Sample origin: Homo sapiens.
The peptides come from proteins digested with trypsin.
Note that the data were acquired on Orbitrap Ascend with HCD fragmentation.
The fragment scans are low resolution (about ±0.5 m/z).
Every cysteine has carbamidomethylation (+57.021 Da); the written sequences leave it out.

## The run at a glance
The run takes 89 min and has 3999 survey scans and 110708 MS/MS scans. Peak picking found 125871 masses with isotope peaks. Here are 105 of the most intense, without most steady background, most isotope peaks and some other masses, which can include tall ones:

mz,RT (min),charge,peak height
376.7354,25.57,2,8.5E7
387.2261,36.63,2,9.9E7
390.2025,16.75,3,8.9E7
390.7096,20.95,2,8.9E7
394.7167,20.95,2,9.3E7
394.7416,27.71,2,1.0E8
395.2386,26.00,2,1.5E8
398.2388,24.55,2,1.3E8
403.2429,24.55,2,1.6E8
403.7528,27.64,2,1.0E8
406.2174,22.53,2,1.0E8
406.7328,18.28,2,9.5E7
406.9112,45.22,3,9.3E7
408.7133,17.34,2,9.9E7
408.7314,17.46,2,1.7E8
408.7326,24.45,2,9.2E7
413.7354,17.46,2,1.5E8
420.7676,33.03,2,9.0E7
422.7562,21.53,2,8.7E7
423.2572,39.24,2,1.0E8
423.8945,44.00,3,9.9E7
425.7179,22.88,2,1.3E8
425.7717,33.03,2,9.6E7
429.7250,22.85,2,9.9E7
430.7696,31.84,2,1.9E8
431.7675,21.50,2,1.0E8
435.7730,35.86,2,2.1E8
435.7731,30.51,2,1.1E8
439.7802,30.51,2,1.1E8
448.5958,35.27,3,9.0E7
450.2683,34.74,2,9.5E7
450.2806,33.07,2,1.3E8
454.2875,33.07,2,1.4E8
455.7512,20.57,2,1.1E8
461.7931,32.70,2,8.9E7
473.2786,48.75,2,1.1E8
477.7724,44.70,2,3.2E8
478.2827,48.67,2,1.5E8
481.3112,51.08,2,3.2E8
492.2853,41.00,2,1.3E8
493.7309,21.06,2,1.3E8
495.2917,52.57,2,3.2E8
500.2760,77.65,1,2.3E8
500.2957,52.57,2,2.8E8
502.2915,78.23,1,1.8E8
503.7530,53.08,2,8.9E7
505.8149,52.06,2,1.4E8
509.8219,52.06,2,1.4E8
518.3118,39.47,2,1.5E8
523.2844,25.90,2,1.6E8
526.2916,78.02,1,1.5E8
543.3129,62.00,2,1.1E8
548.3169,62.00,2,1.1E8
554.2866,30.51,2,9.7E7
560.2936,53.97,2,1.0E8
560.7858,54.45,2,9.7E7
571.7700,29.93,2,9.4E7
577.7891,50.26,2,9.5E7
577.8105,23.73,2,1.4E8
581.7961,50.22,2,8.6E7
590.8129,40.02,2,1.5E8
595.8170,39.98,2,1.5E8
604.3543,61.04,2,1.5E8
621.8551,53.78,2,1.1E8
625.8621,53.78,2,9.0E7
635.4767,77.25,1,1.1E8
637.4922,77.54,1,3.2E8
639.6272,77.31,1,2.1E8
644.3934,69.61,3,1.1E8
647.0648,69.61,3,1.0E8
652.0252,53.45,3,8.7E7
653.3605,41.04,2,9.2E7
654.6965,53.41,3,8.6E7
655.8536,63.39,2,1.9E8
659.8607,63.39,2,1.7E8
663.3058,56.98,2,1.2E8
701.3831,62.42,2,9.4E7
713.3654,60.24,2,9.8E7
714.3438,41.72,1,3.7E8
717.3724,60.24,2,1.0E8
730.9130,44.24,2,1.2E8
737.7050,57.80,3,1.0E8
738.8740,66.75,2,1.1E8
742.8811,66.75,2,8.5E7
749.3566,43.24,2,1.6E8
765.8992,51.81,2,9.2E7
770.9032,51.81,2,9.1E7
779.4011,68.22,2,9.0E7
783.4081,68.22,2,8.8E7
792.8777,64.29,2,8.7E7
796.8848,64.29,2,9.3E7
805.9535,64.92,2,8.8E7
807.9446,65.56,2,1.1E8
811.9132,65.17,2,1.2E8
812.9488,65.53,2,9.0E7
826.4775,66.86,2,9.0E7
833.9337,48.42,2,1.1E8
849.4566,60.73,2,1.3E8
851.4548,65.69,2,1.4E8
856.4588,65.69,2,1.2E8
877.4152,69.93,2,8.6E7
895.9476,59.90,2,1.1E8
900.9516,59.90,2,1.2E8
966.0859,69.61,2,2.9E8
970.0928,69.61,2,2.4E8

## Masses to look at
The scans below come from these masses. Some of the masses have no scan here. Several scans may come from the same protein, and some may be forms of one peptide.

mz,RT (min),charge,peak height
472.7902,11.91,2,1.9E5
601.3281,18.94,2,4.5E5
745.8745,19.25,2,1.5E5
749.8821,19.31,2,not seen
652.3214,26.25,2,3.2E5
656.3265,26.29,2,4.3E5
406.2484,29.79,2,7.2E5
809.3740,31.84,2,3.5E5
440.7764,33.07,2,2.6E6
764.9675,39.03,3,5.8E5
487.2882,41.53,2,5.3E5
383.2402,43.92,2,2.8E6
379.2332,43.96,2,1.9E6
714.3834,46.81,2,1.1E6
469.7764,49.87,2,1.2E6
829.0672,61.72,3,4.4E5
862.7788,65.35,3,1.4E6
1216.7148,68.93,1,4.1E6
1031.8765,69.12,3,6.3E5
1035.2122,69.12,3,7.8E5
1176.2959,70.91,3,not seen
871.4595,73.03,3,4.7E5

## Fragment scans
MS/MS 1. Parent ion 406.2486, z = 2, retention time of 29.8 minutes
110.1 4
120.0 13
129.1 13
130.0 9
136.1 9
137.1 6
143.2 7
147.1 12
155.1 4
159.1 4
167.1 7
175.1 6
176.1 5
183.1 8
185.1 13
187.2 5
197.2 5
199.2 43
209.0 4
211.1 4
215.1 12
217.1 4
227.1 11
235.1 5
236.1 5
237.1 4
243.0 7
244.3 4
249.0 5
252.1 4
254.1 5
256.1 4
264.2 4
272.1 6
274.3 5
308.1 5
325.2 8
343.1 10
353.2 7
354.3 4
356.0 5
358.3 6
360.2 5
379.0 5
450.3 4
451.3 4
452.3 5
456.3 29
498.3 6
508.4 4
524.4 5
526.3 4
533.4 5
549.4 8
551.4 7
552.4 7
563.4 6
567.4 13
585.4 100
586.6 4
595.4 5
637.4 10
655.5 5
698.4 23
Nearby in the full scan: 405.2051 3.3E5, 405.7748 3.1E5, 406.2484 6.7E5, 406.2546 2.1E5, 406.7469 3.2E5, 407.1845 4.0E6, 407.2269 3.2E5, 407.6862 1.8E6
Proposed sequence: LLELASR[+10.0083] (0.98)
Annotated peaks:
110.1 4 unknown
120.0 13 unknown
129.1 13 unknown
130.0 9 unknown
136.1 9 unknown
137.1 6 unknown
143.2 7 unknown
147.1 12 unknown
155.1 4 unknown
159.1 4 unknown
167.1 7 y1-H2O
175.1 6 unknown
176.1 5 unknown
183.1 8 unknown
185.1 13 y1
187.2 5 unknown
197.2 5 unknown
199.2 43 a2
209.0 4 unknown
211.1 4 unknown
215.1 12 unknown
217.1 4 unknown
227.1 11 b2
235.1 5 unknown
236.1 5 unknown
237.1 4 unknown
243.0 7 unknown
244.3 4 unknown
249.0 5 unknown
252.1 4 unknown
254.1 5 y2-H2O
256.1 4 unknown
264.2 4 unknown
272.1 6 y2
274.3 5 unknown
308.1 5 unknown
325.2 8 y3-H2O
343.1 10 y3
353.2 7 unknown
354.3 4 unknown
356.0 5 unknown
358.3 6 unknown
360.2 5 unknown
379.0 5 unknown
450.3 4 unknown
451.3 4 unknown
452.3 5 unknown
456.3 29 y4
498.3 6 unknown
508.4 4 unknown
524.4 5 unknown
526.3 4 unknown
533.4 5 unknown
549.4 8 unknown
551.4 7 unknown
552.4 7 unknown
563.4 6 unknown
567.4 13 unknown
585.4 100 y5
586.6 4 unknown
595.4 5 unknown
637.4 10 unknown
655.5 5 unknown
698.4 23 y6

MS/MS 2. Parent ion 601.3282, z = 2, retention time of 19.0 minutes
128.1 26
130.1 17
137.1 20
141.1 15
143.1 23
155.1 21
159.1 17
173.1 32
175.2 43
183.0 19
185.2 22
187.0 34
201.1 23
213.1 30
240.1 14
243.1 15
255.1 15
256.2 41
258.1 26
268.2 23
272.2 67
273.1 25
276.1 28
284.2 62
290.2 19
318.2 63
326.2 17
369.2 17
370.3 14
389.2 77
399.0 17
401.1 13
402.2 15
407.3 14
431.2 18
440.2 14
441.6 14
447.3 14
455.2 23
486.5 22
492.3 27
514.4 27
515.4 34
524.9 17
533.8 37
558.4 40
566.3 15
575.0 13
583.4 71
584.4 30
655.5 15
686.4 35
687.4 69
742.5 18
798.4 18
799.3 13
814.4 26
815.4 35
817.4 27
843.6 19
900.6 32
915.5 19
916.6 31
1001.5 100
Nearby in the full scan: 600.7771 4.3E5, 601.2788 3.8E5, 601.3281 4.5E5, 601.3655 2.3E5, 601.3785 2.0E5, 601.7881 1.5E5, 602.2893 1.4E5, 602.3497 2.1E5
Proposed sequence: VTTGTSNTTAIK[+8.0142] (0.99)
Annotated peaks:
128.1 26 unknown
130.1 17 unknown
137.1 20 y1-H2O
141.1 15 unknown
143.1 23 unknown
155.1 21 y1
159.1 17 unknown
173.1 32 a2
175.2 43 unknown
183.0 19 b2-H2O
185.2 22 unknown
187.0 34 unknown
201.1 23 b2
213.1 30 unknown
240.1 14 unknown
243.1 15 unknown
255.1 15 unknown
256.2 41 unknown
258.1 26 unknown
268.2 23 y2
272.2 67 unknown
273.1 25 unknown
276.1 28 unknown
284.2 62 b3-H2O
290.2 19 unknown
318.2 63 unknown
326.2 17 unknown
369.2 17 unknown
370.3 14 unknown
389.2 77 unknown
399.0 17 unknown
401.1 13 unknown
402.2 15 unknown
407.3 14 unknown
431.2 18 unknown
440.2 14 y4
441.6 14 unknown
447.3 14 unknown
455.2 23 unknown
486.5 22 unknown
492.3 27 unknown
514.4 27 unknown
515.4 34 unknown
524.9 17 unknown
533.8 37 unknown
558.4 40 unknown
566.3 15 unknown
575.0 13 unknown
583.4 71 unknown
584.4 30 unknown
655.5 15 y6
686.4 35 unknown
687.4 69 unknown
742.5 18 y7
798.4 18 unknown
799.3 13 unknown
814.4 26 unknown
815.4 35 unknown
817.4 27 unknown
843.6 19 y8
900.6 32 y9
915.5 19 unknown
916.6 31 unknown
1001.5 100 y10

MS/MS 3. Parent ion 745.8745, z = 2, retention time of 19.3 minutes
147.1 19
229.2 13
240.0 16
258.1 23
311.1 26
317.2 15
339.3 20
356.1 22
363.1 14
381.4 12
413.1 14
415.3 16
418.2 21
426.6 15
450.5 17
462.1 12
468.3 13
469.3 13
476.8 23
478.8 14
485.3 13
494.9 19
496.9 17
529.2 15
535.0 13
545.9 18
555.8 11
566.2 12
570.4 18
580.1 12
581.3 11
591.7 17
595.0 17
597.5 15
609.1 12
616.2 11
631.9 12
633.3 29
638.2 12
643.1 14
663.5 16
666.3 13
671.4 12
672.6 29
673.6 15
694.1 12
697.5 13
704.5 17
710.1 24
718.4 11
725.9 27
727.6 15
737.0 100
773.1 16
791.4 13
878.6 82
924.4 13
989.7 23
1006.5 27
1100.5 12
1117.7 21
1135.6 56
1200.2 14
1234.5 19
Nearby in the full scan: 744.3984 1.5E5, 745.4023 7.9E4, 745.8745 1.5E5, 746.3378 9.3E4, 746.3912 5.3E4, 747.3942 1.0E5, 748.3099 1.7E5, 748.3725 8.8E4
Proposed sequence: QQVEQSSASQTGIK (0.99)
Annotated peaks:
147.1 19 y1
229.2 13 unknown
240.0 16 b2-NH3
258.1 23 unknown
311.1 26 unknown
317.2 15 y3
339.3 20 unknown
356.1 22 b3
363.1 14 unknown
381.4 12 unknown
413.1 14 unknown
415.3 16 unknown
418.2 21 y4
426.6 15 unknown
450.5 17 unknown
462.1 12 unknown
468.3 13 b4-NH3
469.3 13 unknown
476.8 23 unknown
478.8 14 unknown
485.3 13 b4
494.9 19 unknown
496.9 17 unknown
529.2 15 y5-NH3
535.0 13 unknown
545.9 18 unknown
555.8 11 unknown
566.2 12 unknown
570.4 18 unknown
580.1 12 unknown
581.3 11 unknown
591.7 17 unknown
595.0 17 unknown
597.5 15 unknown
609.1 12 unknown
616.2 11 y6-NH3
631.9 12 unknown
633.3 29 y6
638.2 12 unknown
643.1 14 unknown
663.5 16 unknown
666.3 13 unknown
671.4 12 unknown
672.6 29 unknown
673.6 15 unknown
694.1 12 unknown
697.5 13 unknown
704.5 17 y7
710.1 24 unknown
718.4 11 unknown
725.9 27 unknown
727.6 15 unknown
737.0 100 prec-H2O²⁺
773.1 16 unknown
791.4 13 y8
878.6 82 y9
924.4 13 unknown
989.7 23 unknown
1006.5 27 y10
1100.5 12 unknown
1117.7 21 unknown
1135.6 56 y11
1200.2 14 unknown
1234.5 19 y12

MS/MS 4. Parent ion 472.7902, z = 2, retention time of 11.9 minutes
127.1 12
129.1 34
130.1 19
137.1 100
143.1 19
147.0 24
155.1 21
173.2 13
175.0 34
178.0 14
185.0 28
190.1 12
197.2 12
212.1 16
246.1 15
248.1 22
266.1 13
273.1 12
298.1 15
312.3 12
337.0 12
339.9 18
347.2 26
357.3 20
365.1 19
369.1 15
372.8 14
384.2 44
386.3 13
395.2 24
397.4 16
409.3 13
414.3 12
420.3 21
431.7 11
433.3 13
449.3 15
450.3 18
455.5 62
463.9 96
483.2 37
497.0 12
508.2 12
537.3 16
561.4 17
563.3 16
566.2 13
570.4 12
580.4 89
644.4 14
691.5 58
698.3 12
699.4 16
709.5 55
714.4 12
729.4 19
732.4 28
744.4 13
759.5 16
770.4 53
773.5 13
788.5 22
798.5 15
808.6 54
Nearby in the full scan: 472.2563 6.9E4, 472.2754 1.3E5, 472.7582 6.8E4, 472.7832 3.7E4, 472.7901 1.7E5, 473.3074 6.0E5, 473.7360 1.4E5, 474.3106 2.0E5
Proposed sequence: K[+8.0142]VEPVTQK[+8.0142] (0.99)
Annotated peaks:
127.1 12 unknown
129.1 34 unknown
130.1 19 unknown
137.1 100 y1-H2O
143.1 19 unknown
147.0 24 unknown
155.1 21 y1
173.2 13 unknown
175.0 34 unknown
178.0 14 unknown
185.0 28 unknown
190.1 12 unknown
197.2 12 unknown
212.1 16 unknown
246.1 15 unknown
248.1 22 unknown
266.1 13 y2-NH3
273.1 12 unknown
298.1 15 unknown
312.3 12 unknown
337.0 12 unknown
339.9 18 unknown
347.2 26 b3-H2O
357.3 20 unknown
365.1 19 b3
369.1 15 unknown
372.8 14 unknown
384.2 44 y3
386.3 13 unknown
395.2 24 unknown
397.4 16 unknown
409.3 13 unknown
414.3 12 unknown
420.3 21 unknown
431.7 11 unknown
433.3 13 unknown
449.3 15 unknown
450.3 18 unknown
455.5 62 unknown
463.9 96 prec-H2O²⁺
483.2 37 y4
497.0 12 unknown
508.2 12 unknown
537.3 16 unknown
561.4 17 b5
563.3 16 unknown
566.2 13 unknown
570.4 12 unknown
580.4 89 y5
644.4 14 b6-H2O
691.5 58 unknown
698.3 12 unknown
699.4 16 unknown
709.5 55 y6
714.4 12 unknown
729.4 19 unknown
732.4 28 unknown
744.4 13 unknown
759.5 16 unknown
770.4 53 unknown
773.5 13 b7-NH3
788.5 22 unknown
798.5 15 unknown
808.6 54 y7

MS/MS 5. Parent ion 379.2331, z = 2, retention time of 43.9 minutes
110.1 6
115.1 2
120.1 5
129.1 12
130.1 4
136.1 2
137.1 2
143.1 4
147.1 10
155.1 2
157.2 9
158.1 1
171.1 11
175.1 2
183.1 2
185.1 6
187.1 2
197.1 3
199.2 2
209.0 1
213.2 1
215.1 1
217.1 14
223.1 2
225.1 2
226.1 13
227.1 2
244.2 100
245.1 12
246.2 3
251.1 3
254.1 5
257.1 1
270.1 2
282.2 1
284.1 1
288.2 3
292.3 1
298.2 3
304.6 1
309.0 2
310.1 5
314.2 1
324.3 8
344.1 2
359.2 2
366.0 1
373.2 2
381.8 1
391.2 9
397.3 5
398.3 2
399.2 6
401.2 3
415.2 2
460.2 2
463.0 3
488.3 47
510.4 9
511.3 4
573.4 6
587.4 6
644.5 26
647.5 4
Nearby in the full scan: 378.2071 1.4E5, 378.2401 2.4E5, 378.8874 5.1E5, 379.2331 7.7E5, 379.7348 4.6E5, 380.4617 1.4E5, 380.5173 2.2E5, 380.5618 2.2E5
Proposed sequence: IGVPFPK (0.99)
Annotated peaks:
110.1 6 unknown
115.1 2 unknown
120.1 5 immonium F
129.1 12 y1-H2O
130.1 4 unknown
136.1 2 unknown
137.1 2 unknown
143.1 4 a2
147.1 10 y1
155.1 2 unknown
157.2 9 unknown
158.1 1 unknown
171.1 11 b2
175.1 2 unknown
183.1 2 unknown
185.1 6 unknown
187.1 2 unknown
197.1 3 unknown
199.2 2 unknown
209.0 1 unknown
213.2 1 unknown
215.1 1 unknown
217.1 14 unknown
223.1 2 unknown
225.1 2 unknown
226.1 13 y2-H2O
227.1 2 unknown
244.2 100 y2
245.1 12 unknown
246.2 3 unknown
251.1 3 unknown
254.1 5 unknown
257.1 1 unknown
270.1 2 unknown
282.2 1 unknown
284.1 1 unknown
288.2 3 unknown
292.3 1 unknown
298.2 3 unknown
304.6 1 unknown
309.0 2 unknown
310.1 5 unknown
314.2 1 unknown
324.3 8 unknown
344.1 2 unknown
359.2 2 unknown
366.0 1 unknown
373.2 2 y3-H2O
381.8 1 unknown
391.2 9 y3
397.3 5 unknown
398.3 2 unknown
399.2 6 unknown
401.2 3 unknown
415.2 2 unknown
460.2 2 unknown
463.0 3 unknown
488.3 47 y4
510.4 9 unknown
511.3 4 unknown
573.4 6 unknown
587.4 6 y5
644.5 26 y6
647.5 4 unknown

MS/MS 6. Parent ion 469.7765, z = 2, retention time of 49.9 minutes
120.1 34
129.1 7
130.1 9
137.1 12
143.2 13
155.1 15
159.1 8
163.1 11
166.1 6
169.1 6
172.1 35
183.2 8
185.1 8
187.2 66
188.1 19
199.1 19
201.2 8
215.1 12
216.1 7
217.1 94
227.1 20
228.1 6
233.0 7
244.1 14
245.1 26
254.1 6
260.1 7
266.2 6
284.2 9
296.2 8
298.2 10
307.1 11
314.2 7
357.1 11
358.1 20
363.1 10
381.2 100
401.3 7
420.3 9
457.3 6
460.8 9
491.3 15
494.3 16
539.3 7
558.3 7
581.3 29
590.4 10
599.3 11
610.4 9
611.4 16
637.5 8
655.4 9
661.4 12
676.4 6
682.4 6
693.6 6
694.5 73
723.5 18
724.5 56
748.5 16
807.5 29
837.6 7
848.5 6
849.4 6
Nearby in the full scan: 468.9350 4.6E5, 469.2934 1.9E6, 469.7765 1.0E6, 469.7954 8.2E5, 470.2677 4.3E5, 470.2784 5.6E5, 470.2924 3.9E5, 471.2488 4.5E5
Proposed sequence: MLLSLPEK[+8.0142] (0.99)
Annotated peaks:
120.1 34 unknown
129.1 7 unknown
130.1 9 unknown
137.1 12 y1-H2O
143.2 13 unknown
155.1 15 y1
159.1 8 unknown
163.1 11 unknown
166.1 6 unknown
169.1 6 unknown
172.1 35 unknown
183.2 8 unknown
185.1 8 unknown
187.2 66 unknown
188.1 19 unknown
199.1 19 unknown
201.2 8 unknown
215.1 12 unknown
216.1 7 unknown
217.1 94 a2
227.1 20 b2-H2O
228.1 6 unknown
233.0 7 unknown
244.1 14 unknown
245.1 26 b2
254.1 6 unknown
260.1 7 unknown
266.2 6 y2-H2O
284.2 9 y2
296.2 8 unknown
298.2 10 unknown
307.1 11 unknown
314.2 7 unknown
357.1 11 unknown
358.1 20 b3
363.1 10 unknown
381.2 100 y3
401.3 7 unknown
420.3 9 unknown
457.3 6 unknown
460.8 9 prec-H2O²⁺
491.3 15 unknown
494.3 16 y4
539.3 7 unknown
558.3 7 b5
581.3 29 y5
590.4 10 unknown
599.3 11 unknown
610.4 9 unknown
611.4 16 unknown
637.5 8 b6-H2O
655.4 9 b6
661.4 12 unknown
676.4 6 y6-H2O
682.4 6 unknown
693.6 6 unknown
694.5 73 y6
723.5 18 unknown
724.5 56 unknown
748.5 16 unknown
807.5 29 y7
837.6 7 unknown
848.5 6 unknown
849.4 6 unknown

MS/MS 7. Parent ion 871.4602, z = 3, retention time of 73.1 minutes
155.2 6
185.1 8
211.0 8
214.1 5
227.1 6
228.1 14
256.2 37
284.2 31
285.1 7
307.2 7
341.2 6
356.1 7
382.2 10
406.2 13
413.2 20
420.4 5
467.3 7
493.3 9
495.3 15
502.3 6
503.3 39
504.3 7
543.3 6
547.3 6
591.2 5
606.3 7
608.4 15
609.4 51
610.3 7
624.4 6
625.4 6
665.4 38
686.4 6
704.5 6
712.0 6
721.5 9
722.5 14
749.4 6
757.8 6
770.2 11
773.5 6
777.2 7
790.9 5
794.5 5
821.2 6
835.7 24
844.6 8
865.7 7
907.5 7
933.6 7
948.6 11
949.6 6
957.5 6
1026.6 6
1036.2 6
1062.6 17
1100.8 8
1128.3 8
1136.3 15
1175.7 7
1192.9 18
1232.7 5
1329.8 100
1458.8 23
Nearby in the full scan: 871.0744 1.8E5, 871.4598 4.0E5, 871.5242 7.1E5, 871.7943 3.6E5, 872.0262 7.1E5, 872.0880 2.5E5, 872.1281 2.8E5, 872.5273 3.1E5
Proposed sequence: QEGLDGGLPEEVLFGNLDLLPPPGK[+8.0142] (0.45)
Annotated peaks:
155.2 6 unknown
185.1 8 unknown
211.0 8 unknown
214.1 5 unknown
227.1 6 unknown
228.1 14 unknown
256.2 37 unknown
284.2 31 unknown
285.1 7 unknown
307.2 7 unknown
341.2 6 unknown
356.1 7 unknown
382.2 10 unknown
406.2 13 y4
413.2 20 unknown
420.4 5 unknown
467.3 7 unknown
493.3 9 unknown
495.3 15 unknown
502.3 6 unknown
503.3 39 y5
504.3 7 y5 isotope
543.3 6 b5
547.3 6 unknown
591.2 5 unknown
606.3 7 unknown
608.4 15 unknown
609.4 51 unknown
610.3 7 unknown
624.4 6 unknown
625.4 6 unknown
665.4 38 unknown
686.4 6 unknown
704.5 6 unknown
712.0 6 unknown
721.5 9 unknown
722.5 14 unknown
749.4 6 unknown
757.8 6 unknown
770.2 11 b8
773.5 6 unknown
777.2 7 unknown
790.9 5 unknown
794.5 5 unknown
821.2 6 unknown
835.7 24 unknown
844.6 8 y8
865.7 7 unknown
907.5 7 unknown
933.6 7 b18-H2O²⁺
948.6 11 unknown
949.6 6 unknown
957.5 6 y9
1026.6 6 y20-H2O²⁺
1036.2 6 unknown
1062.6 17 unknown
1100.8 8 unknown
1128.3 8 y11
1136.3 15 unknown
1175.7 7 unknown
1192.9 18 unknown
1232.7 5 unknown
1329.8 100 unknown
1458.8 23 unknown

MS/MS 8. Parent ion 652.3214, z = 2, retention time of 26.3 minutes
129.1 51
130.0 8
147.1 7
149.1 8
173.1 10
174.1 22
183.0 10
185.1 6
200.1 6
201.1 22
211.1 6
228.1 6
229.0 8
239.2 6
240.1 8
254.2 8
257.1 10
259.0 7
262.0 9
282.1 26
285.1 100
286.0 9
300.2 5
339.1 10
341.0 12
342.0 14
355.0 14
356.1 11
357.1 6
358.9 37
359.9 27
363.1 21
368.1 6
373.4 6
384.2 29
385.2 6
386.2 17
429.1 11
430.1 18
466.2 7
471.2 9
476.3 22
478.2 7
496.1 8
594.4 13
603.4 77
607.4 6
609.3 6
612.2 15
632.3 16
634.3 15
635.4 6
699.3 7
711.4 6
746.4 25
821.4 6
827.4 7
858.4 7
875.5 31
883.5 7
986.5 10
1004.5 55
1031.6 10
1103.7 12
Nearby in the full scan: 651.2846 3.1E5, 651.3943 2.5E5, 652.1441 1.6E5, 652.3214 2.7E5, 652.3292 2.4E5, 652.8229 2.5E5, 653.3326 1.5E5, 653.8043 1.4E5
Proposed sequence: EAVEENGVITDK (0.99)
Annotated peaks:
129.1 51 y1-H2O
130.0 8 unknown
147.1 7 y1
149.1 8 unknown
173.1 10 a2
174.1 22 unknown
183.0 10 b2-H2O
185.1 6 unknown
200.1 6 unknown
201.1 22 b2
211.1 6 unknown
228.1 6 unknown
229.0 8 unknown
239.2 6 unknown
240.1 8 unknown
254.2 8 unknown
257.1 10 unknown
259.0 7 unknown
262.0 9 y2
282.1 26 b3-H2O
285.1 100 unknown
286.0 9 unknown
300.2 5 b3
339.1 10 unknown
341.0 12 unknown
342.0 14 unknown
355.0 14 unknown
356.1 11 unknown
357.1 6 unknown
358.9 37 unknown
359.9 27 unknown
363.1 21 y3
368.1 6 unknown
373.4 6 unknown
384.2 29 unknown
385.2 6 unknown
386.2 17 unknown
429.1 11 b4
430.1 18 unknown
466.2 7 unknown
471.2 9 unknown
476.3 22 y4
478.2 7 unknown
496.1 8 unknown
594.4 13 unknown
603.4 77 unknown
607.4 6 unknown
609.3 6 unknown
612.2 15 unknown
632.3 16 y6
634.3 15 unknown
635.4 6 unknown
699.3 7 unknown
711.4 6 b7-H2O
746.4 25 y7
821.4 6 unknown
827.4 7 unknown
858.4 7 y8-NH3
875.5 31 y8
883.5 7 unknown
986.5 10 y9-H2O
1004.5 55 y9
1031.6 10 unknown
1103.7 12 y10

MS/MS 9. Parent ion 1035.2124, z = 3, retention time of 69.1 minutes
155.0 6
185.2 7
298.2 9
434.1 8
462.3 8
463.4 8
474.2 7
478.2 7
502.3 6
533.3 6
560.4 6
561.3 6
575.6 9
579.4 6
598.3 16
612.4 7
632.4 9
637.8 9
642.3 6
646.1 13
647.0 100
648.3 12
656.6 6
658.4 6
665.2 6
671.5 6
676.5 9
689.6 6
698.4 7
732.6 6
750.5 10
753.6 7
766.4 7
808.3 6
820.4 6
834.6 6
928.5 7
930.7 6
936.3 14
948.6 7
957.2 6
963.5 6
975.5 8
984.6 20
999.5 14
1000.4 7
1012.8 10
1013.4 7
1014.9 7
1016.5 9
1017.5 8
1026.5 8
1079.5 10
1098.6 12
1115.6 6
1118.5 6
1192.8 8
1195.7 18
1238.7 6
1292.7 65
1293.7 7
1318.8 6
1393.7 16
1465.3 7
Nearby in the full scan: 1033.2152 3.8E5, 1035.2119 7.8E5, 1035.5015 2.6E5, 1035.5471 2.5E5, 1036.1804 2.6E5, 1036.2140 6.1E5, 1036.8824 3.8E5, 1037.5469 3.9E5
Proposed sequence: NFSGTASTSLLGPPPGLLTPPVATELSQNAR[+10.0083] (0.90)
Annotated peaks:
155.0 6 unknown
185.2 7 y1
298.2 9 unknown
434.1 8 unknown
462.3 8 unknown
463.4 8 unknown
474.2 7 unknown
478.2 7 unknown
502.3 6 unknown
533.3 6 unknown
560.4 6 b6-H2O
561.3 6 unknown
575.6 9 unknown
579.4 6 unknown
598.3 16 y11²⁺
612.4 7 unknown
632.4 9 unknown
637.8 9 unknown
642.3 6 unknown
646.1 13 unknown
647.0 100 y12²⁺
648.3 12 b7-NH3
656.6 6 unknown
658.4 6 unknown
665.2 6 b7
671.5 6 unknown
676.5 9 unknown
689.6 6 unknown
698.4 7 y6
732.6 6 unknown
750.5 10 unknown
753.6 7 unknown
766.4 7 b8
808.3 6 unknown
820.4 6 unknown
834.6 6 unknown
928.5 7 y8
930.7 6 unknown
936.3 14 y18²⁺
948.6 7 unknown
957.2 6 unknown
963.5 6 unknown
975.5 8 y19-H2O²⁺
984.6 20 y19²⁺
999.5 14 y9
1000.4 7 y9 isotope
1012.8 10 unknown
1013.4 7 unknown
1014.9 7 unknown
1016.5 9 unknown
1017.5 8 unknown
1026.5 8 unknown
1079.5 10 b11
1098.6 12 y10
1115.6 6 unknown
1118.5 6 b12-H2O
1192.8 8 unknown
1195.7 18 y11
1238.7 6 unknown
1292.7 65 y12
1293.7 7 y12 isotope
1318.8 6 unknown
1393.7 16 y13
1465.3 7 unknown

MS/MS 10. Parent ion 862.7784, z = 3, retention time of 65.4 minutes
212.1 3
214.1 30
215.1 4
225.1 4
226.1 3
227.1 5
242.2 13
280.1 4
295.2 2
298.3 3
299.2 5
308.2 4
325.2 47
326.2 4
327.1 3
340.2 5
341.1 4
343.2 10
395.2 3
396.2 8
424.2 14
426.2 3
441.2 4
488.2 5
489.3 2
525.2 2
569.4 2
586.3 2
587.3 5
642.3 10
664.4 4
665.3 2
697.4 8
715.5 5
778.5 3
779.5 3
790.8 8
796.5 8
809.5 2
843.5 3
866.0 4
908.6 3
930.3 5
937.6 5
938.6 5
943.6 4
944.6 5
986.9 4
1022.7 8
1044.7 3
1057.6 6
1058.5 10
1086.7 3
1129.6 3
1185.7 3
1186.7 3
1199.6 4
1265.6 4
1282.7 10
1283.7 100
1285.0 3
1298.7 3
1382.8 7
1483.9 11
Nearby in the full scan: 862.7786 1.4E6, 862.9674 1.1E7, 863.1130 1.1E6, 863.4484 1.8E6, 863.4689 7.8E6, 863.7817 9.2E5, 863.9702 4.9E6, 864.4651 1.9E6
Proposed sequence: SEPTQALELTEDDIK[+8.0142]EDGIVPLR[+10.0083] (0.90)
Annotated peaks:
212.1 3 unknown
214.1 30 unknown
215.1 4 unknown
225.1 4 unknown
226.1 3 unknown
227.1 5 unknown
242.2 13 unknown
280.1 4 unknown
295.2 2 unknown
298.3 3 y2
299.2 5 unknown
308.2 4 unknown
325.2 47 unknown
326.2 4 unknown
327.1 3 unknown
340.2 5 unknown
341.1 4 unknown
343.2 10 unknown
395.2 3 y3
396.2 8 unknown
424.2 14 unknown
426.2 3 unknown
441.2 4 unknown
488.2 5 unknown
489.3 2 unknown
525.2 2 b5-H2O
569.4 2 unknown
586.3 2 unknown
587.3 5 unknown
642.3 10 unknown
664.4 4 y6
665.3 2 unknown
697.4 8 unknown
715.5 5 b13²⁺
778.5 3 unknown
779.5 3 y7
790.8 8 y21³⁺
796.5 8 unknown
809.5 2 y14²⁺
843.5 3 unknown
866.0 4 y15²⁺
908.6 3 y8
930.3 5 unknown
937.6 5 unknown
938.6 5 unknown
943.6 4 unknown
944.6 5 unknown
986.9 4 unknown
1022.7 8 y18²⁺
1044.7 3 y9
1057.6 6 unknown
1058.5 10 unknown
1086.7 3 y19²⁺
1129.6 3 unknown
1185.7 3 y21²⁺
1186.7 3 unknown
1199.6 4 b11
1265.6 4 unknown
1282.7 10 unknown
1283.7 100 unknown
1285.0 3 unknown
1298.7 3 unknown
1382.8 7 unknown
1483.9 11 unknown

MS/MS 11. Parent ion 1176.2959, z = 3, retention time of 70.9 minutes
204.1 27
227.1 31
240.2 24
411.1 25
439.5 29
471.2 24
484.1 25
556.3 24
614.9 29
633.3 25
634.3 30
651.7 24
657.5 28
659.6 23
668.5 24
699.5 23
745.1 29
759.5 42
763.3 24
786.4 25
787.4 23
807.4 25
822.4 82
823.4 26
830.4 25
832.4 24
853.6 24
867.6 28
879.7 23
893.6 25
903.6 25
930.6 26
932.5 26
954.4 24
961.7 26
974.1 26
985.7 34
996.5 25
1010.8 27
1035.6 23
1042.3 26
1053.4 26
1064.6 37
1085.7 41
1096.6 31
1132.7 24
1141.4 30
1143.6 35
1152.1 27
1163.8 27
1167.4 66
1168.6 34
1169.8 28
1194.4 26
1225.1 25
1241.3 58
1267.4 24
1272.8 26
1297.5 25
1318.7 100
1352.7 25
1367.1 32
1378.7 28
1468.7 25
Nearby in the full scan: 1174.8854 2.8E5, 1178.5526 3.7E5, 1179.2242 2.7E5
Proposed sequence: LLHINATALLEYPEYSGPLLPASAVAPGPSALDR[+10.0083] (0.80)
Annotated peaks:
204.1 27 unknown
227.1 31 b2
240.2 24 unknown
411.1 25 unknown
439.5 29 unknown
471.2 24 unknown
484.1 25 y4
556.3 24 unknown
614.9 29 unknown
633.3 25 unknown
634.3 30 a6
651.7 24 unknown
657.5 28 unknown
659.6 23 unknown
668.5 24 y6
699.5 23 unknown
745.1 29 unknown
759.5 42 unknown
763.3 24 b7
786.4 25 unknown
787.4 23 unknown
807.4 25 unknown
822.4 82 y8
823.4 26 y8 isotope
830.4 25 unknown
832.4 24 unknown
853.6 24 unknown
867.6 28 unknown
879.7 23 unknown
893.6 25 y19²⁺ or y9
903.6 25 unknown
930.6 26 b9-NH3
932.5 26 unknown
954.4 24 unknown
961.7 26 unknown
974.1 26 unknown
985.7 34 unknown
996.5 25 unknown
1010.8 27 unknown
1035.6 23 unknown
1042.3 26 unknown
1053.4 26 unknown
1064.6 37 unknown
1085.7 41 unknown
1096.6 31 b20-H2O²⁺ or b20-NH3²⁺
1132.7 24 unknown
1141.4 30 unknown
1143.6 35 unknown
1152.1 27 unknown
1163.8 27 unknown
1167.4 66 unknown
1168.6 34 unknown
1169.8 28 unknown
1194.4 26 unknown
1225.1 25 unknown
1241.3 58 unknown
1267.4 24 unknown
1272.8 26 unknown
1297.5 25 unknown
1318.7 100 y14
1352.7 25 b12
1367.1 32 unknown
1378.7 28 unknown
1468.7 25 y29²⁺

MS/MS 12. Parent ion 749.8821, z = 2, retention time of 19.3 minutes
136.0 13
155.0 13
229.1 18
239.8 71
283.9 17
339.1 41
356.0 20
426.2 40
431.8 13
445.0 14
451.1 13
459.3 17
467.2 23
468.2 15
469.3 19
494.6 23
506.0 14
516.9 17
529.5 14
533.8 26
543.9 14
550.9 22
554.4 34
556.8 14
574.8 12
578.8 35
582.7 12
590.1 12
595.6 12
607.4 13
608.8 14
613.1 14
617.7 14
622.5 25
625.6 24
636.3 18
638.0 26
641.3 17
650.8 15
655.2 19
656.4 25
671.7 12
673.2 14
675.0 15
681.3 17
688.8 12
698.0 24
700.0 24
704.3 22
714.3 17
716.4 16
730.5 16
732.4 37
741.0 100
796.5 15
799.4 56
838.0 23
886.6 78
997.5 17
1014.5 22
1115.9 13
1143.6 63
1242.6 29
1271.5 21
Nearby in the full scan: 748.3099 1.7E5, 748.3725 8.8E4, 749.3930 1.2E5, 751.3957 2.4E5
Compared with scan 3, the neutral mass is about 8.02 Da heavier. Shifted by that mass: scan 3's y1 to 155.0, y4 to 426.2, y6 to 641.3, y8 to 799.4, y9 to 886.6.
Proposed sequence: QQVEQSSASQTGIK[+8.0142] (0.99)
Annotated peaks:
136.0 13 unknown
155.0 13 y1
229.1 18 a2
239.8 71 unknown
283.9 17 unknown
339.1 41 b3-NH3
356.0 20 unknown
426.2 40 y4
431.8 13 unknown
445.0 14 unknown
451.1 13 unknown
459.3 17 unknown
467.2 23 b4-H2O
468.2 15 unknown
469.3 19 unknown
494.6 23 unknown
506.0 14 unknown
516.9 17 unknown
529.5 14 unknown
533.8 26 unknown
543.9 14 unknown
550.9 22 unknown
554.4 34 y5
556.8 14 unknown
574.8 12 unknown
578.8 35 unknown
582.7 12 unknown
590.1 12 unknown
595.6 12 unknown
607.4 13 unknown
608.8 14 unknown
613.1 14 unknown
617.7 14 unknown
622.5 25 unknown
625.6 24 unknown
636.3 18 unknown
638.0 26 unknown
641.3 17 y6
650.8 15 unknown
655.2 19 unknown
656.4 25 unknown
671.7 12 unknown
673.2 14 unknown
675.0 15 unknown
681.3 17 unknown
688.8 12 unknown
698.0 24 unknown
700.0 24 unknown
704.3 22 unknown
714.3 17 unknown
716.4 16 unknown
730.5 16 unknown
732.4 37 unknown
741.0 100 prec-H2O²⁺
796.5 15 unknown
799.4 56 y8
838.0 23 unknown
886.6 78 y9
997.5 17 y10-NH3
1014.5 22 y10
1115.9 13 unknown
1143.6 63 y11
1242.6 29 y12
1271.5 21 unknown

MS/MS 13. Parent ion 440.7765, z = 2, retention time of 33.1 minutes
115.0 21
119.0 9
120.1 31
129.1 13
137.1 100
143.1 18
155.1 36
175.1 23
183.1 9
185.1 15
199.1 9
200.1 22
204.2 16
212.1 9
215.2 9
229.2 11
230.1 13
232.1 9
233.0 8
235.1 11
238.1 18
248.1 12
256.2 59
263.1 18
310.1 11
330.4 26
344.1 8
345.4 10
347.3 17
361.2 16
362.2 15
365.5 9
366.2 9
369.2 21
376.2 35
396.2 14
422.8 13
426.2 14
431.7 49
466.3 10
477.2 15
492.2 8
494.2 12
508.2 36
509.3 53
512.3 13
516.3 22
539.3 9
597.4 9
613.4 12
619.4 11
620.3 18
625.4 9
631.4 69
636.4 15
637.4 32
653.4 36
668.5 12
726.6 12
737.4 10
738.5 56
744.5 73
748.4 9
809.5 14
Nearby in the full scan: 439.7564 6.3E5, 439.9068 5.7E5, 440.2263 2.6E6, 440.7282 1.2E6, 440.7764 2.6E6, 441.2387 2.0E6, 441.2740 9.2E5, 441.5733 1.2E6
Proposed sequence: K[+8.0142]IDFLTK[+8.0142] (0.99)
Annotated peaks:
115.0 21 unknown
119.0 9 unknown
120.1 31 immonium F
129.1 13 unknown
137.1 100 y1-H2O
143.1 18 unknown
155.1 36 y1
175.1 23 unknown
183.1 9 unknown
185.1 15 unknown
199.1 9 unknown
200.1 22 unknown
204.2 16 unknown
212.1 9 unknown
215.2 9 unknown
229.2 11 unknown
230.1 13 unknown
232.1 9 b2-H2O
233.0 8 unknown
235.1 11 unknown
238.1 18 y2-H2O
248.1 12 unknown
256.2 59 y2
263.1 18 unknown
310.1 11 unknown
330.4 26 unknown
344.1 8 unknown
345.4 10 unknown
347.3 17 b3-H2O
361.2 16 unknown
362.2 15 unknown
365.5 9 unknown
366.2 9 unknown
369.2 21 y3
376.2 35 unknown
396.2 14 unknown
422.8 13 unknown
426.2 14 unknown
431.7 49 prec-H2O²⁺
466.3 10 unknown
477.2 15 unknown
492.2 8 unknown
494.2 12 b4-H2O
508.2 36 unknown
509.3 53 unknown
512.3 13 b4
516.3 22 y4
539.3 9 unknown
597.4 9 unknown
613.4 12 unknown
619.4 11 unknown
620.3 18 unknown
625.4 9 b5
631.4 69 y5
636.4 15 unknown
637.4 32 unknown
653.4 36 unknown
668.5 12 unknown
726.6 12 unknown
737.4 10 unknown
738.5 56 unknown
744.5 73 y6
748.4 9 unknown
809.5 14 unknown

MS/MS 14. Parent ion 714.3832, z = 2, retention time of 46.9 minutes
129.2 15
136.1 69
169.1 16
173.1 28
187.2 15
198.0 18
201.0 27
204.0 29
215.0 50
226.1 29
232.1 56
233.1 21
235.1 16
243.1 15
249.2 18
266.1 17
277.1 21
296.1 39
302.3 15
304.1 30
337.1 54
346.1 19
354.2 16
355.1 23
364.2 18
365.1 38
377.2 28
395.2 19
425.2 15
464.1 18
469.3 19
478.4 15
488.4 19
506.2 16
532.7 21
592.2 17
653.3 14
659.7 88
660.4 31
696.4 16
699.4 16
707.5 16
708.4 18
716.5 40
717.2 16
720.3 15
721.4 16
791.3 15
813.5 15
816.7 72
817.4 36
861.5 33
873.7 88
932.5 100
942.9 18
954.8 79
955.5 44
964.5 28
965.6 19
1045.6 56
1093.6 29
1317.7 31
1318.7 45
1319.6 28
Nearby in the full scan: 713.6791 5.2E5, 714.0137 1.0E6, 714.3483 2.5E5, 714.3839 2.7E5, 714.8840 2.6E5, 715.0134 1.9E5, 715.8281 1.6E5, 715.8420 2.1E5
Proposed sequence: EGPVLATSSGAGVFK[+8.0142] (0.85)
Annotated peaks:
129.2 15 unknown
136.1 69 unknown
169.1 16 b2-H2O
173.1 28 unknown
187.2 15 b2
198.0 18 unknown
201.0 27 unknown
204.0 29 unknown
215.0 50 unknown
226.1 29 unknown
232.1 56 unknown
233.1 21 unknown
235.1 16 unknown
243.1 15 unknown
249.2 18 unknown
266.1 17 b3-H2O
277.1 21 unknown
296.1 39 unknown
302.3 15 y2
304.1 30 unknown
337.1 54 y7²⁺
346.1 19 unknown
354.2 16 unknown
355.1 23 unknown
364.2 18 unknown
365.1 38 b4-H2O
377.2 28 unknown
395.2 19 unknown
425.2 15 unknown
464.1 18 unknown
469.3 19 unknown
478.4 15 b5-H2O
488.4 19 unknown
506.2 16 unknown
532.7 21 unknown
592.2 17 unknown
653.3 14 unknown
659.7 88 unknown
660.4 31 unknown
696.4 16 unknown
699.4 16 unknown
707.5 16 unknown
708.4 18 unknown
716.5 40 unknown
717.2 16 unknown
720.3 15 unknown
721.4 16 unknown
791.3 15 unknown
813.5 15 unknown
816.7 72 unknown
817.4 36 unknown
861.5 33 y9
873.7 88 unknown
932.5 100 y10
942.9 18 unknown
954.8 79 unknown
955.5 44 unknown
964.5 28 unknown
965.6 19 unknown
1045.6 56 y11
1093.6 29 unknown
1317.7 31 unknown
1318.7 45 unknown
1319.6 28 unknown

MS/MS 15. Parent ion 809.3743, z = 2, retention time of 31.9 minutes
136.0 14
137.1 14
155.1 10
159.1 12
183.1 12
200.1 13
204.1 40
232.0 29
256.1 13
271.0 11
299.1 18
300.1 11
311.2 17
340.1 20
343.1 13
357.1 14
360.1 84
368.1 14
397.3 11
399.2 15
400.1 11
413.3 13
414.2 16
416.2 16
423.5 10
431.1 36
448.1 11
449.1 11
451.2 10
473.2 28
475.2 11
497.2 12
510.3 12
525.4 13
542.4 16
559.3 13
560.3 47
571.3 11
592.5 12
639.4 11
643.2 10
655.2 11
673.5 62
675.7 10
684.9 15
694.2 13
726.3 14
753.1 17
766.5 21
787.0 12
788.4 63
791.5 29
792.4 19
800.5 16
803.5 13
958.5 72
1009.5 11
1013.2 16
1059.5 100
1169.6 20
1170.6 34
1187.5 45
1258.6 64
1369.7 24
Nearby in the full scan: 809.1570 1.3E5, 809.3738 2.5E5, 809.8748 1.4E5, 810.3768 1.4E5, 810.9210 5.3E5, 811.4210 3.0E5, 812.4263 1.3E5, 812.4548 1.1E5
Proposed sequence: CAQAQTGIDLSGCTK[+8.0142] (0.99)
Annotated peaks:
136.0 14 unknown
137.1 14 unknown
155.1 10 y1
159.1 12 unknown
183.1 12 unknown
200.1 13 unknown
204.1 40 a2
232.0 29 b2
256.1 13 y2
271.0 11 unknown
299.1 18 unknown
300.1 11 unknown
311.2 17 unknown
340.1 20 unknown
343.1 13 b3-NH3
357.1 14 unknown
360.1 84 b3
368.1 14 unknown
397.3 11 unknown
399.2 15 y3-NH3
400.1 11 unknown
413.3 13 unknown
414.2 16 unknown
416.2 16 y3
423.5 10 unknown
431.1 36 b4
448.1 11 unknown
449.1 11 unknown
451.2 10 y8²⁺
473.2 28 y4
475.2 11 unknown
497.2 12 unknown
510.3 12 unknown
525.4 13 unknown
542.4 16 unknown
559.3 13 b5
560.3 47 y5
571.3 11 unknown
592.5 12 unknown
639.4 11 unknown
643.2 10 b6-NH3
655.2 11 unknown
673.5 62 y6
675.7 10 unknown
684.9 15 unknown
694.2 13 unknown
726.3 14 unknown
753.1 17 unknown
766.5 21 unknown
787.0 12 unknown
788.4 63 y7
791.5 29 unknown
792.4 19 unknown
800.5 16 prec-H2O²⁺
803.5 13 unknown
958.5 72 y9
1009.5 11 unknown
1013.2 16 unknown
1059.5 100 y10
1169.6 20 y11-H2O
1170.6 34 y11-NH3
1187.5 45 y11
1258.6 64 y12
1369.7 24 y13-NH3

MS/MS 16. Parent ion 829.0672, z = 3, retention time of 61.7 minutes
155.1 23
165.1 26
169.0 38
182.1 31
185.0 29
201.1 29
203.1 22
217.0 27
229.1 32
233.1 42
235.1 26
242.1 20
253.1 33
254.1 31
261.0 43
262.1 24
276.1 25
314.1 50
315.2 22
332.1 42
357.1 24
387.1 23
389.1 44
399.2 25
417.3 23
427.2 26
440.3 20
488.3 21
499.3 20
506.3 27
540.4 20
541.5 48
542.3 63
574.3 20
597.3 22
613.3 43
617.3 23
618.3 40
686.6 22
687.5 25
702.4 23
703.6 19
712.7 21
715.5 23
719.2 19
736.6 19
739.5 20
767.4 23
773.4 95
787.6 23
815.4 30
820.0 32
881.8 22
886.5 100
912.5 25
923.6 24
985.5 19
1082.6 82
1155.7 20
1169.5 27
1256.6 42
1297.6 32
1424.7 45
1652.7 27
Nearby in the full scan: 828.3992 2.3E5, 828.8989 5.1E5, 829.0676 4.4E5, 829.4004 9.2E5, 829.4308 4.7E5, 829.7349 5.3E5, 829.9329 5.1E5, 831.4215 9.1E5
Proposed sequence: VMTIPYQPMPASSPVICAGGQDR[+10.0083] (0.99)
Annotated peaks:
155.1 23 unknown
165.1 26 unknown
169.0 38 unknown
182.1 31 unknown
185.0 29 unknown
201.1 29 unknown
203.1 22 a2
217.0 27 unknown
229.1 32 unknown
233.1 42 unknown
235.1 26 unknown
242.1 20 unknown
253.1 33 unknown
254.1 31 unknown
261.0 43 unknown
262.1 24 unknown
276.1 25 unknown
314.1 50 b3-H2O
315.2 22 unknown
332.1 42 b3
357.1 24 unknown
387.1 23 y7²⁺
389.1 44 unknown
399.2 25 unknown
417.3 23 a4 or b7²⁺
427.2 26 b4-H2O
440.3 20 unknown
488.3 21 unknown
499.3 20 unknown
506.3 27 unknown
540.4 20 unknown
541.5 48 unknown
542.3 63 y5 or b5
574.3 20 unknown
597.3 22 unknown
613.3 43 y6
617.3 23 unknown
618.3 40 unknown
686.6 22 unknown
687.5 25 b6-H2O
702.4 23 b13²⁺
703.6 19 unknown
712.7 21 y14²⁺
715.5 23 unknown
719.2 19 unknown
736.6 19 unknown
739.5 20 unknown
767.4 23 unknown
773.4 95 y7
787.6 23 unknown
815.4 30 b7-H2O
820.0 32 unknown
881.8 22 unknown
886.5 100 y8
912.5 25 b8-H2O
923.6 24 unknown
985.5 19 y9
1082.6 82 y10
1155.7 20 unknown
1169.5 27 y11
1256.6 42 y12
1297.6 32 unknown
1424.7 45 y14
1652.7 27 y16

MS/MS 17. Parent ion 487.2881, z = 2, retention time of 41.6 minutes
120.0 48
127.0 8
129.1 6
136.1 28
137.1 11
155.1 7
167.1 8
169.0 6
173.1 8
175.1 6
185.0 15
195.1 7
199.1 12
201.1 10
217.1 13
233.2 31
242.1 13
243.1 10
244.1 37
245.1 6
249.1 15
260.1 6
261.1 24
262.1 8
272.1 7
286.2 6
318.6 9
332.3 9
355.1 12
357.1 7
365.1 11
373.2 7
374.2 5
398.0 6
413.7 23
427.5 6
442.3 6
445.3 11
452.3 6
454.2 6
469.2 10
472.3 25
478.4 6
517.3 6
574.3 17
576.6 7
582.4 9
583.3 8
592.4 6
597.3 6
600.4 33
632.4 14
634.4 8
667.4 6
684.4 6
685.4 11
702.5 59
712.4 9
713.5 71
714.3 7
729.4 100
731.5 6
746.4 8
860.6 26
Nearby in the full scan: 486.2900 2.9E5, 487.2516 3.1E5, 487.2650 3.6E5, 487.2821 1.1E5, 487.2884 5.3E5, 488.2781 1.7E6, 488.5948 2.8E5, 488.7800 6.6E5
Proposed sequence: IFLQVTSR[+10.0083] (0.99)
Annotated peaks:
120.0 48 immonium F
127.0 8 unknown
129.1 6 unknown
136.1 28 unknown
137.1 11 unknown
155.1 7 unknown
167.1 8 y1-H2O
169.0 6 unknown
173.1 8 unknown
175.1 6 unknown
185.0 15 y1
195.1 7 unknown
199.1 12 unknown
201.1 10 unknown
217.1 13 unknown
233.2 31 a2
242.1 13 unknown
243.1 10 unknown
244.1 37 unknown
245.1 6 unknown
249.1 15 unknown
260.1 6 unknown
261.1 24 b2
262.1 8 unknown
272.1 7 y2
286.2 6 unknown
318.6 9 unknown
332.3 9 unknown
355.1 12 unknown
357.1 7 unknown
365.1 11 unknown
373.2 7 y3
374.2 5 unknown
398.0 6 unknown
413.7 23 unknown
427.5 6 unknown
442.3 6 unknown
445.3 11 unknown
452.3 6 unknown
454.2 6 y4-H2O
469.2 10 unknown
472.3 25 y4
478.4 6 prec-H2O²⁺
517.3 6 unknown
574.3 17 unknown
576.6 7 unknown
582.4 9 y5-H2O
583.3 8 unknown
592.4 6 unknown
597.3 6 unknown
600.4 33 y5
632.4 14 unknown
634.4 8 unknown
667.4 6 unknown
684.4 6 b6-H2O
685.4 11 b6-NH3
702.5 59 b6
712.4 9 unknown
713.5 71 y6
714.3 7 y6 isotope
729.4 100 unknown
731.5 6 unknown
746.4 8 unknown
860.6 26 y7

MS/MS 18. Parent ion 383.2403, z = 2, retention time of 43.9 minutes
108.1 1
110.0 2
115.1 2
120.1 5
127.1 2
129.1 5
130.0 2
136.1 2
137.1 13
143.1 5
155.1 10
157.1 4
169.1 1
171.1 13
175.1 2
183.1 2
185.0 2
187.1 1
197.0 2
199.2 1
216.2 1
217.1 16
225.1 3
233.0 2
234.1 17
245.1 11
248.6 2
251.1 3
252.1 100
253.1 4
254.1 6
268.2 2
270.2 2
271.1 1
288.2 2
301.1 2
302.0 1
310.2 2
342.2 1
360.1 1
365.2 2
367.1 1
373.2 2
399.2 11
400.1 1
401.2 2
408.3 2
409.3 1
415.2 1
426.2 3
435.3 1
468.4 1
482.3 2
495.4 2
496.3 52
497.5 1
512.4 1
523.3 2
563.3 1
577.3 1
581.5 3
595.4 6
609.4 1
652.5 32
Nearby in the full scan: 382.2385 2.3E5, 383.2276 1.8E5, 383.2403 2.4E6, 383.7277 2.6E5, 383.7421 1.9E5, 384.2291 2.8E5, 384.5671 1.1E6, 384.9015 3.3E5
Against scan 5, the neutral mass is about 8.01 Da heavier. Recurring here: scan 5's b2. Shifted by that mass: that scan's y1 to 155.1, y2 to 252.1, y3 to 399.2, y4 to 496.3, y5 to 595.4.
Proposed sequence: IGVPFPK[+8.0142] (0.99)
Annotated peaks:
108.1 1 unknown
110.0 2 unknown
115.1 2 unknown
120.1 5 immonium F
127.1 2 unknown
129.1 5 unknown
130.0 2 unknown
136.1 2 unknown
137.1 13 y1-H2O
143.1 5 a2
155.1 10 y1
157.1 4 unknown
169.1 1 unknown
171.1 13 b2
175.1 2 unknown
183.1 2 unknown
185.0 2 unknown
187.1 1 unknown
197.0 2 unknown
199.2 1 unknown
216.2 1 unknown
217.1 16 unknown
225.1 3 unknown
233.0 2 unknown
234.1 17 y2-H2O
245.1 11 unknown
248.6 2 y4²⁺
251.1 3 unknown
252.1 100 y2
253.1 4 unknown
254.1 6 unknown
268.2 2 unknown
270.2 2 unknown
271.1 1 unknown
288.2 2 unknown
301.1 2 unknown
302.0 1 unknown
310.2 2 unknown
342.2 1 unknown
360.1 1 unknown
365.2 2 unknown
367.1 1 unknown
373.2 2 unknown
399.2 11 y3
400.1 1 y3 isotope
401.2 2 unknown
408.3 2 unknown
409.3 1 unknown
415.2 1 unknown
426.2 3 unknown
435.3 1 unknown
468.4 1 unknown
482.3 2 unknown
495.4 2 unknown
496.3 52 y4
497.5 1 unknown
512.4 1 unknown
523.3 2 unknown
563.3 1 unknown
577.3 1 unknown
581.5 3 unknown
595.4 6 y5
609.4 1 unknown
652.5 32 y6

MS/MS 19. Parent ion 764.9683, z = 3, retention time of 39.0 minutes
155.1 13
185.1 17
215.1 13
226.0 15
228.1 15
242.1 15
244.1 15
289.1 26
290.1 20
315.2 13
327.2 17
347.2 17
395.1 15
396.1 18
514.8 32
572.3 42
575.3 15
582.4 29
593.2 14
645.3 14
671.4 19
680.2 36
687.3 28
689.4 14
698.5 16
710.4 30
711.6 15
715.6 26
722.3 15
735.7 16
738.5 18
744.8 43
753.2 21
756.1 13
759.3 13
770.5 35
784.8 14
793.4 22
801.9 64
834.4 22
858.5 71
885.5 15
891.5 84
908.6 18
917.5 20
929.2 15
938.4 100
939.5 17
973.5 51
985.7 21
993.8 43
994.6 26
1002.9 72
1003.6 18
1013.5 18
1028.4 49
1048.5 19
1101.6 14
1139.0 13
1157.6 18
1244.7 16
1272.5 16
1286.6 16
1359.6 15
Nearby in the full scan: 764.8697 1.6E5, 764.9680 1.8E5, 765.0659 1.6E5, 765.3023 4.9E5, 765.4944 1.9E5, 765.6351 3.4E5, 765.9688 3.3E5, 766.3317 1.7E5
Proposed sequence: AGCECLNESDEHGFDNCLR[+10.0083] (0.99)
Annotated peaks:
155.1 13 unknown
185.1 17 y1
215.1 13 unknown
226.0 15 unknown
228.1 15 unknown
242.1 15 unknown
244.1 15 unknown
289.1 26 b3
290.1 20 unknown
315.2 13 unknown
327.2 17 unknown
347.2 17 unknown
395.1 15 unknown
396.1 18 unknown
514.8 32 y8²⁺
572.3 42 y4
575.3 15 unknown
582.4 29 unknown
593.2 14 unknown
645.3 14 unknown
671.4 19 y11-H2O²⁺
680.2 36 y11²⁺
687.3 28 y5
689.4 14 unknown
698.5 16 unknown
710.4 30 unknown
711.6 15 unknown
715.6 26 unknown
722.3 15 unknown
735.7 16 unknown
738.5 18 unknown
744.8 43 y12²⁺
753.2 21 unknown
756.1 13 unknown
759.3 13 prec-H2O³⁺
770.5 35 unknown
784.8 14 unknown
793.4 22 unknown
801.9 64 y13²⁺
834.4 22 y6
858.5 71 y14²⁺
885.5 15 unknown
891.5 84 y7
908.6 18 unknown
917.5 20 unknown
929.2 15 unknown
938.4 100 y15²⁺
939.5 17 unknown
973.5 51 unknown
985.7 21 unknown
993.8 43 unknown
994.6 26 unknown
1002.9 72 y16²⁺
1003.6 18 unknown
1013.5 18 unknown
1028.4 49 y8
1048.5 19 unknown
1101.6 14 unknown
1139.0 13 unknown
1157.6 18 y9
1244.7 16 unknown
1272.5 16 y10
1286.6 16 unknown
1359.6 15 y11

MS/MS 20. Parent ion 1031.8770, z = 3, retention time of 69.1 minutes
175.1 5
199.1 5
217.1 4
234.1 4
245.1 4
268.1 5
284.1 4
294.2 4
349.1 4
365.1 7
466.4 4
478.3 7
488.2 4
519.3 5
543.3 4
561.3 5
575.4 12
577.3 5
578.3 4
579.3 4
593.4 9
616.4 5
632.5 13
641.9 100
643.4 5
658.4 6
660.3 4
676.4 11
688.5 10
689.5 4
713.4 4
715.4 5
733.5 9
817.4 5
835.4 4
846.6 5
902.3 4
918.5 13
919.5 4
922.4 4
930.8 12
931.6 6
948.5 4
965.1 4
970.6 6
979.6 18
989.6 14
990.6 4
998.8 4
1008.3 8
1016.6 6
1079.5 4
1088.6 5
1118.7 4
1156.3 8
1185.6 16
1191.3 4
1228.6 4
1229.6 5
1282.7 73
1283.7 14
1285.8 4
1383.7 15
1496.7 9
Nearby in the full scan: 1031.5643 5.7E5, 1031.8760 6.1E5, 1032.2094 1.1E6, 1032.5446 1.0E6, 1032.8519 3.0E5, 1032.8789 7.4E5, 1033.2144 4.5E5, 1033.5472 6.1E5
Relative to scan 9, the neutral mass is about 10.01 Da lighter. The peaks in common include scan 9's b11. Moved by the same mass, divided by the ion's charge: that scan's y6 to 688.5, y8 to 918.5, y9 to 989.6, y11 to 1185.6, y11²⁺ to 593.4.
Proposed sequence: NFSGTASTSLLGPPPGLLTPPVATELSQNAR (0.99)
Annotated peaks:
175.1 5 unknown
199.1 5 unknown
217.1 4 unknown
234.1 4 a2
245.1 4 unknown
268.1 5 unknown
284.1 4 unknown
294.2 4 unknown
349.1 4 b3
365.1 7 unknown
466.4 4 unknown
478.3 7 unknown
488.2 4 y4
519.3 5 unknown
543.3 4 unknown
561.3 5 b6-NH3
575.4 12 y5
577.3 5 unknown
578.3 4 b6
579.3 4 unknown
593.4 9 y11²⁺
616.4 5 unknown
632.5 13 unknown
641.9 100 y12²⁺
643.4 5 unknown
658.4 6 unknown
660.3 4 unknown
676.4 11 unknown
688.5 10 y6
689.5 4 y6 isotope
713.4 4 unknown
715.4 5 unknown
733.5 9 unknown
817.4 5 y7
835.4 4 b9-H2O
846.6 5 unknown
902.3 4 unknown
918.5 13 y8
919.5 4 y8 isotope
922.4 4 unknown
930.8 12 y18²⁺
931.6 6 unknown
948.5 4 b10-H2O
965.1 4 unknown
970.6 6 y19-H2O²⁺
979.6 18 y19²⁺
989.6 14 y9
990.6 4 y9 isotope
998.8 4 unknown
1008.3 8 y20²⁺
1016.6 6 unknown
1079.5 4 b11
1088.6 5 unknown
1118.7 4 unknown
1156.3 8 unknown
1185.6 16 y11
1191.3 4 unknown
1228.6 4 unknown
1229.6 5 unknown
1282.7 73 y12
1283.7 14 y12 isotope
1285.8 4 unknown
1383.7 15 y13
1496.7 9 y14

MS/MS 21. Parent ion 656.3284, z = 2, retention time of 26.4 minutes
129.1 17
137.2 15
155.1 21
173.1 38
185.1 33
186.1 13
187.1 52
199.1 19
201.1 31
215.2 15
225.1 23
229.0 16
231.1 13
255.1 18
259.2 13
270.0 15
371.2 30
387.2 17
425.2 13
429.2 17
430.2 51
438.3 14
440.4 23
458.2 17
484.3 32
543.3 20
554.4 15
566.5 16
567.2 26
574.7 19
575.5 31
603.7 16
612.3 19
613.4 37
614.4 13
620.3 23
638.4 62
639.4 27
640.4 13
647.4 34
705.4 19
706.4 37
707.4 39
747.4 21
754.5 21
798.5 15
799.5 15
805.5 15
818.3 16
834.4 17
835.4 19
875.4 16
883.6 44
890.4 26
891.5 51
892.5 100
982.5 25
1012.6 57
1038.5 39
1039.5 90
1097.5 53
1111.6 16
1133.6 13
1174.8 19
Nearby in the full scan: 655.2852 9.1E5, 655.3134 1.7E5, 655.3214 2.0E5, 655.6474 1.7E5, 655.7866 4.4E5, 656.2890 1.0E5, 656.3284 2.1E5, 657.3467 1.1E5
Against scan 8, this peptide measures about 8.01 Da heavier. Recurring here: scan 8's b2 and b4. Shifted by that mass: that scan's y1 to 155.1, y2 to 270.0, y3 to 371.2, y4 to 484.3, y6 to 640.4.
Proposed sequence: EAVEENGVITDK[+8.0142] (0.99)
Annotated peaks:
129.1 17 unknown
137.2 15 y1-H2O
155.1 21 y1
173.1 38 a2
185.1 33 unknown
186.1 13 unknown
187.1 52 unknown
199.1 19 unknown
201.1 31 b2
215.2 15 unknown
225.1 23 unknown
229.0 16 unknown
231.1 13 unknown
255.1 18 unknown
259.2 13 unknown
270.0 15 y2
371.2 30 y3
387.2 17 unknown
425.2 13 unknown
429.2 17 b4
430.2 51 unknown
438.3 14 unknown
440.4 23 unknown
458.2 17 unknown
484.3 32 y4
543.3 20 unknown
554.4 15 unknown
566.5 16 unknown
567.2 26 unknown
574.7 19 unknown
575.5 31 unknown
603.7 16 unknown
612.3 19 unknown
613.4 37 unknown
614.4 13 unknown
620.3 23 unknown
638.4 62 unknown
639.4 27 unknown
640.4 13 y6
647.4 34 prec-H2O²⁺
705.4 19 unknown
706.4 37 unknown
707.4 39 unknown
747.4 21 unknown
754.5 21 y7
798.5 15 unknown
799.5 15 unknown
805.5 15 unknown
818.3 16 unknown
834.4 17 unknown
835.4 19 unknown
875.4 16 unknown
883.6 44 y8
890.4 26 unknown
891.5 51 unknown
892.5 100 unknown
982.5 25 unknown
1012.6 57 y9
1038.5 39 unknown
1039.5 90 unknown
1097.5 53 unknown
1111.6 16 y10
1133.6 13 unknown
1174.8 19 unknown

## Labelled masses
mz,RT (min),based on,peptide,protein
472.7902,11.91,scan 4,K[+8.0142]VEPVTQK[+8.0142],EPB41L2
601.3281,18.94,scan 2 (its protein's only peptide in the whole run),VTTGTSNTTAIK[+8.0142],RBBP5 (rests on one peptide)
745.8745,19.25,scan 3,QQVEQSSASQTGIK,WNK1
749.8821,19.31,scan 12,QQVEQSSASQTGIK[+8.0142],WNK1
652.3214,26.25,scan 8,EAVEENGVITDK,PBK
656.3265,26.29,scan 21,EAVEENGVITDK[+8.0142],PBK
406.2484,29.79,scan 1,LLELASR[+10.0083],HDLBP (or a close relative)
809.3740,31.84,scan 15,CAQAQTGIDLSGCTK[+8.0142],CCAR2
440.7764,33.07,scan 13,K[+8.0142]IDFLTK[+8.0142],PFDN5
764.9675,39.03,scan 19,AGCECLNESDEHGFDNCLR[+10.0083],TXNL1
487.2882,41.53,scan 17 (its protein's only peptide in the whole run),IFLQVTSR[+10.0083],TBCC (rests on one peptide)
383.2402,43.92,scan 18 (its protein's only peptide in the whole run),IGVPFPK[+8.0142],MOB1A (or a close relative) (rests on one peptide)
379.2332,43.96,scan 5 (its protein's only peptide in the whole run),IGVPFPK,MOB1A (or a close relative) (rests on one peptide)
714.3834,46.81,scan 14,EGPVLATSSGAGVFK[+8.0142],WNK1
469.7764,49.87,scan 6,MLLSLPEK[+8.0142],CCAR2
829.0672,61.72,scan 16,VMTIPYQPMPASSPVICAGGQDR[+10.0083],PCBP1
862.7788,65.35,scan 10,SEPTQALELTEDDIK[+8.0142]EDGIVPLR[+10.0083],TXNL1
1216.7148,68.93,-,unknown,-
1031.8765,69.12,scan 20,NFSGTASTSLLGPPPGLLTPPVATELSQNAR,CCAR2
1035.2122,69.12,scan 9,NFSGTASTSLLGPPPGLLTPPVATELSQNAR[+10.0083],CCAR2
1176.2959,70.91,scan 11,LLHINATALLEYPEYSGPLLPASAVAPGPSALDR[+10.0083] (uncertain),"TBRG4, if the peptide is right"
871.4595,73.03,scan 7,QEGLDGGLPEEVLFGNLDLLPPPGK[+8.0142] (only a guess),"CCAR2, if the peptide is right"

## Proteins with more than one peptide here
- Scans 3, 12 and 14: 2 peptides of Serine/threonine-protein kinase WNK1 (WNK1, Q9H4A3). These scans cover residues 591-604 and 1842-1856 of its 2382 residues.
- Scans 6, 9, 15 and 20: 3 peptides of Cell cycle and apoptosis regulator protein 2 (CCAR2, Q8N163). These scans cover residues 17-47, 387-401 and 559-566 of its 923 residues. Scan 7 may belong here too.
- Scans 10 and 19: 2 peptides of Thioredoxin-like protein 1 (TXNL1, O43396). These scans cover residues 133-151 and 212-234 of its 289 residues.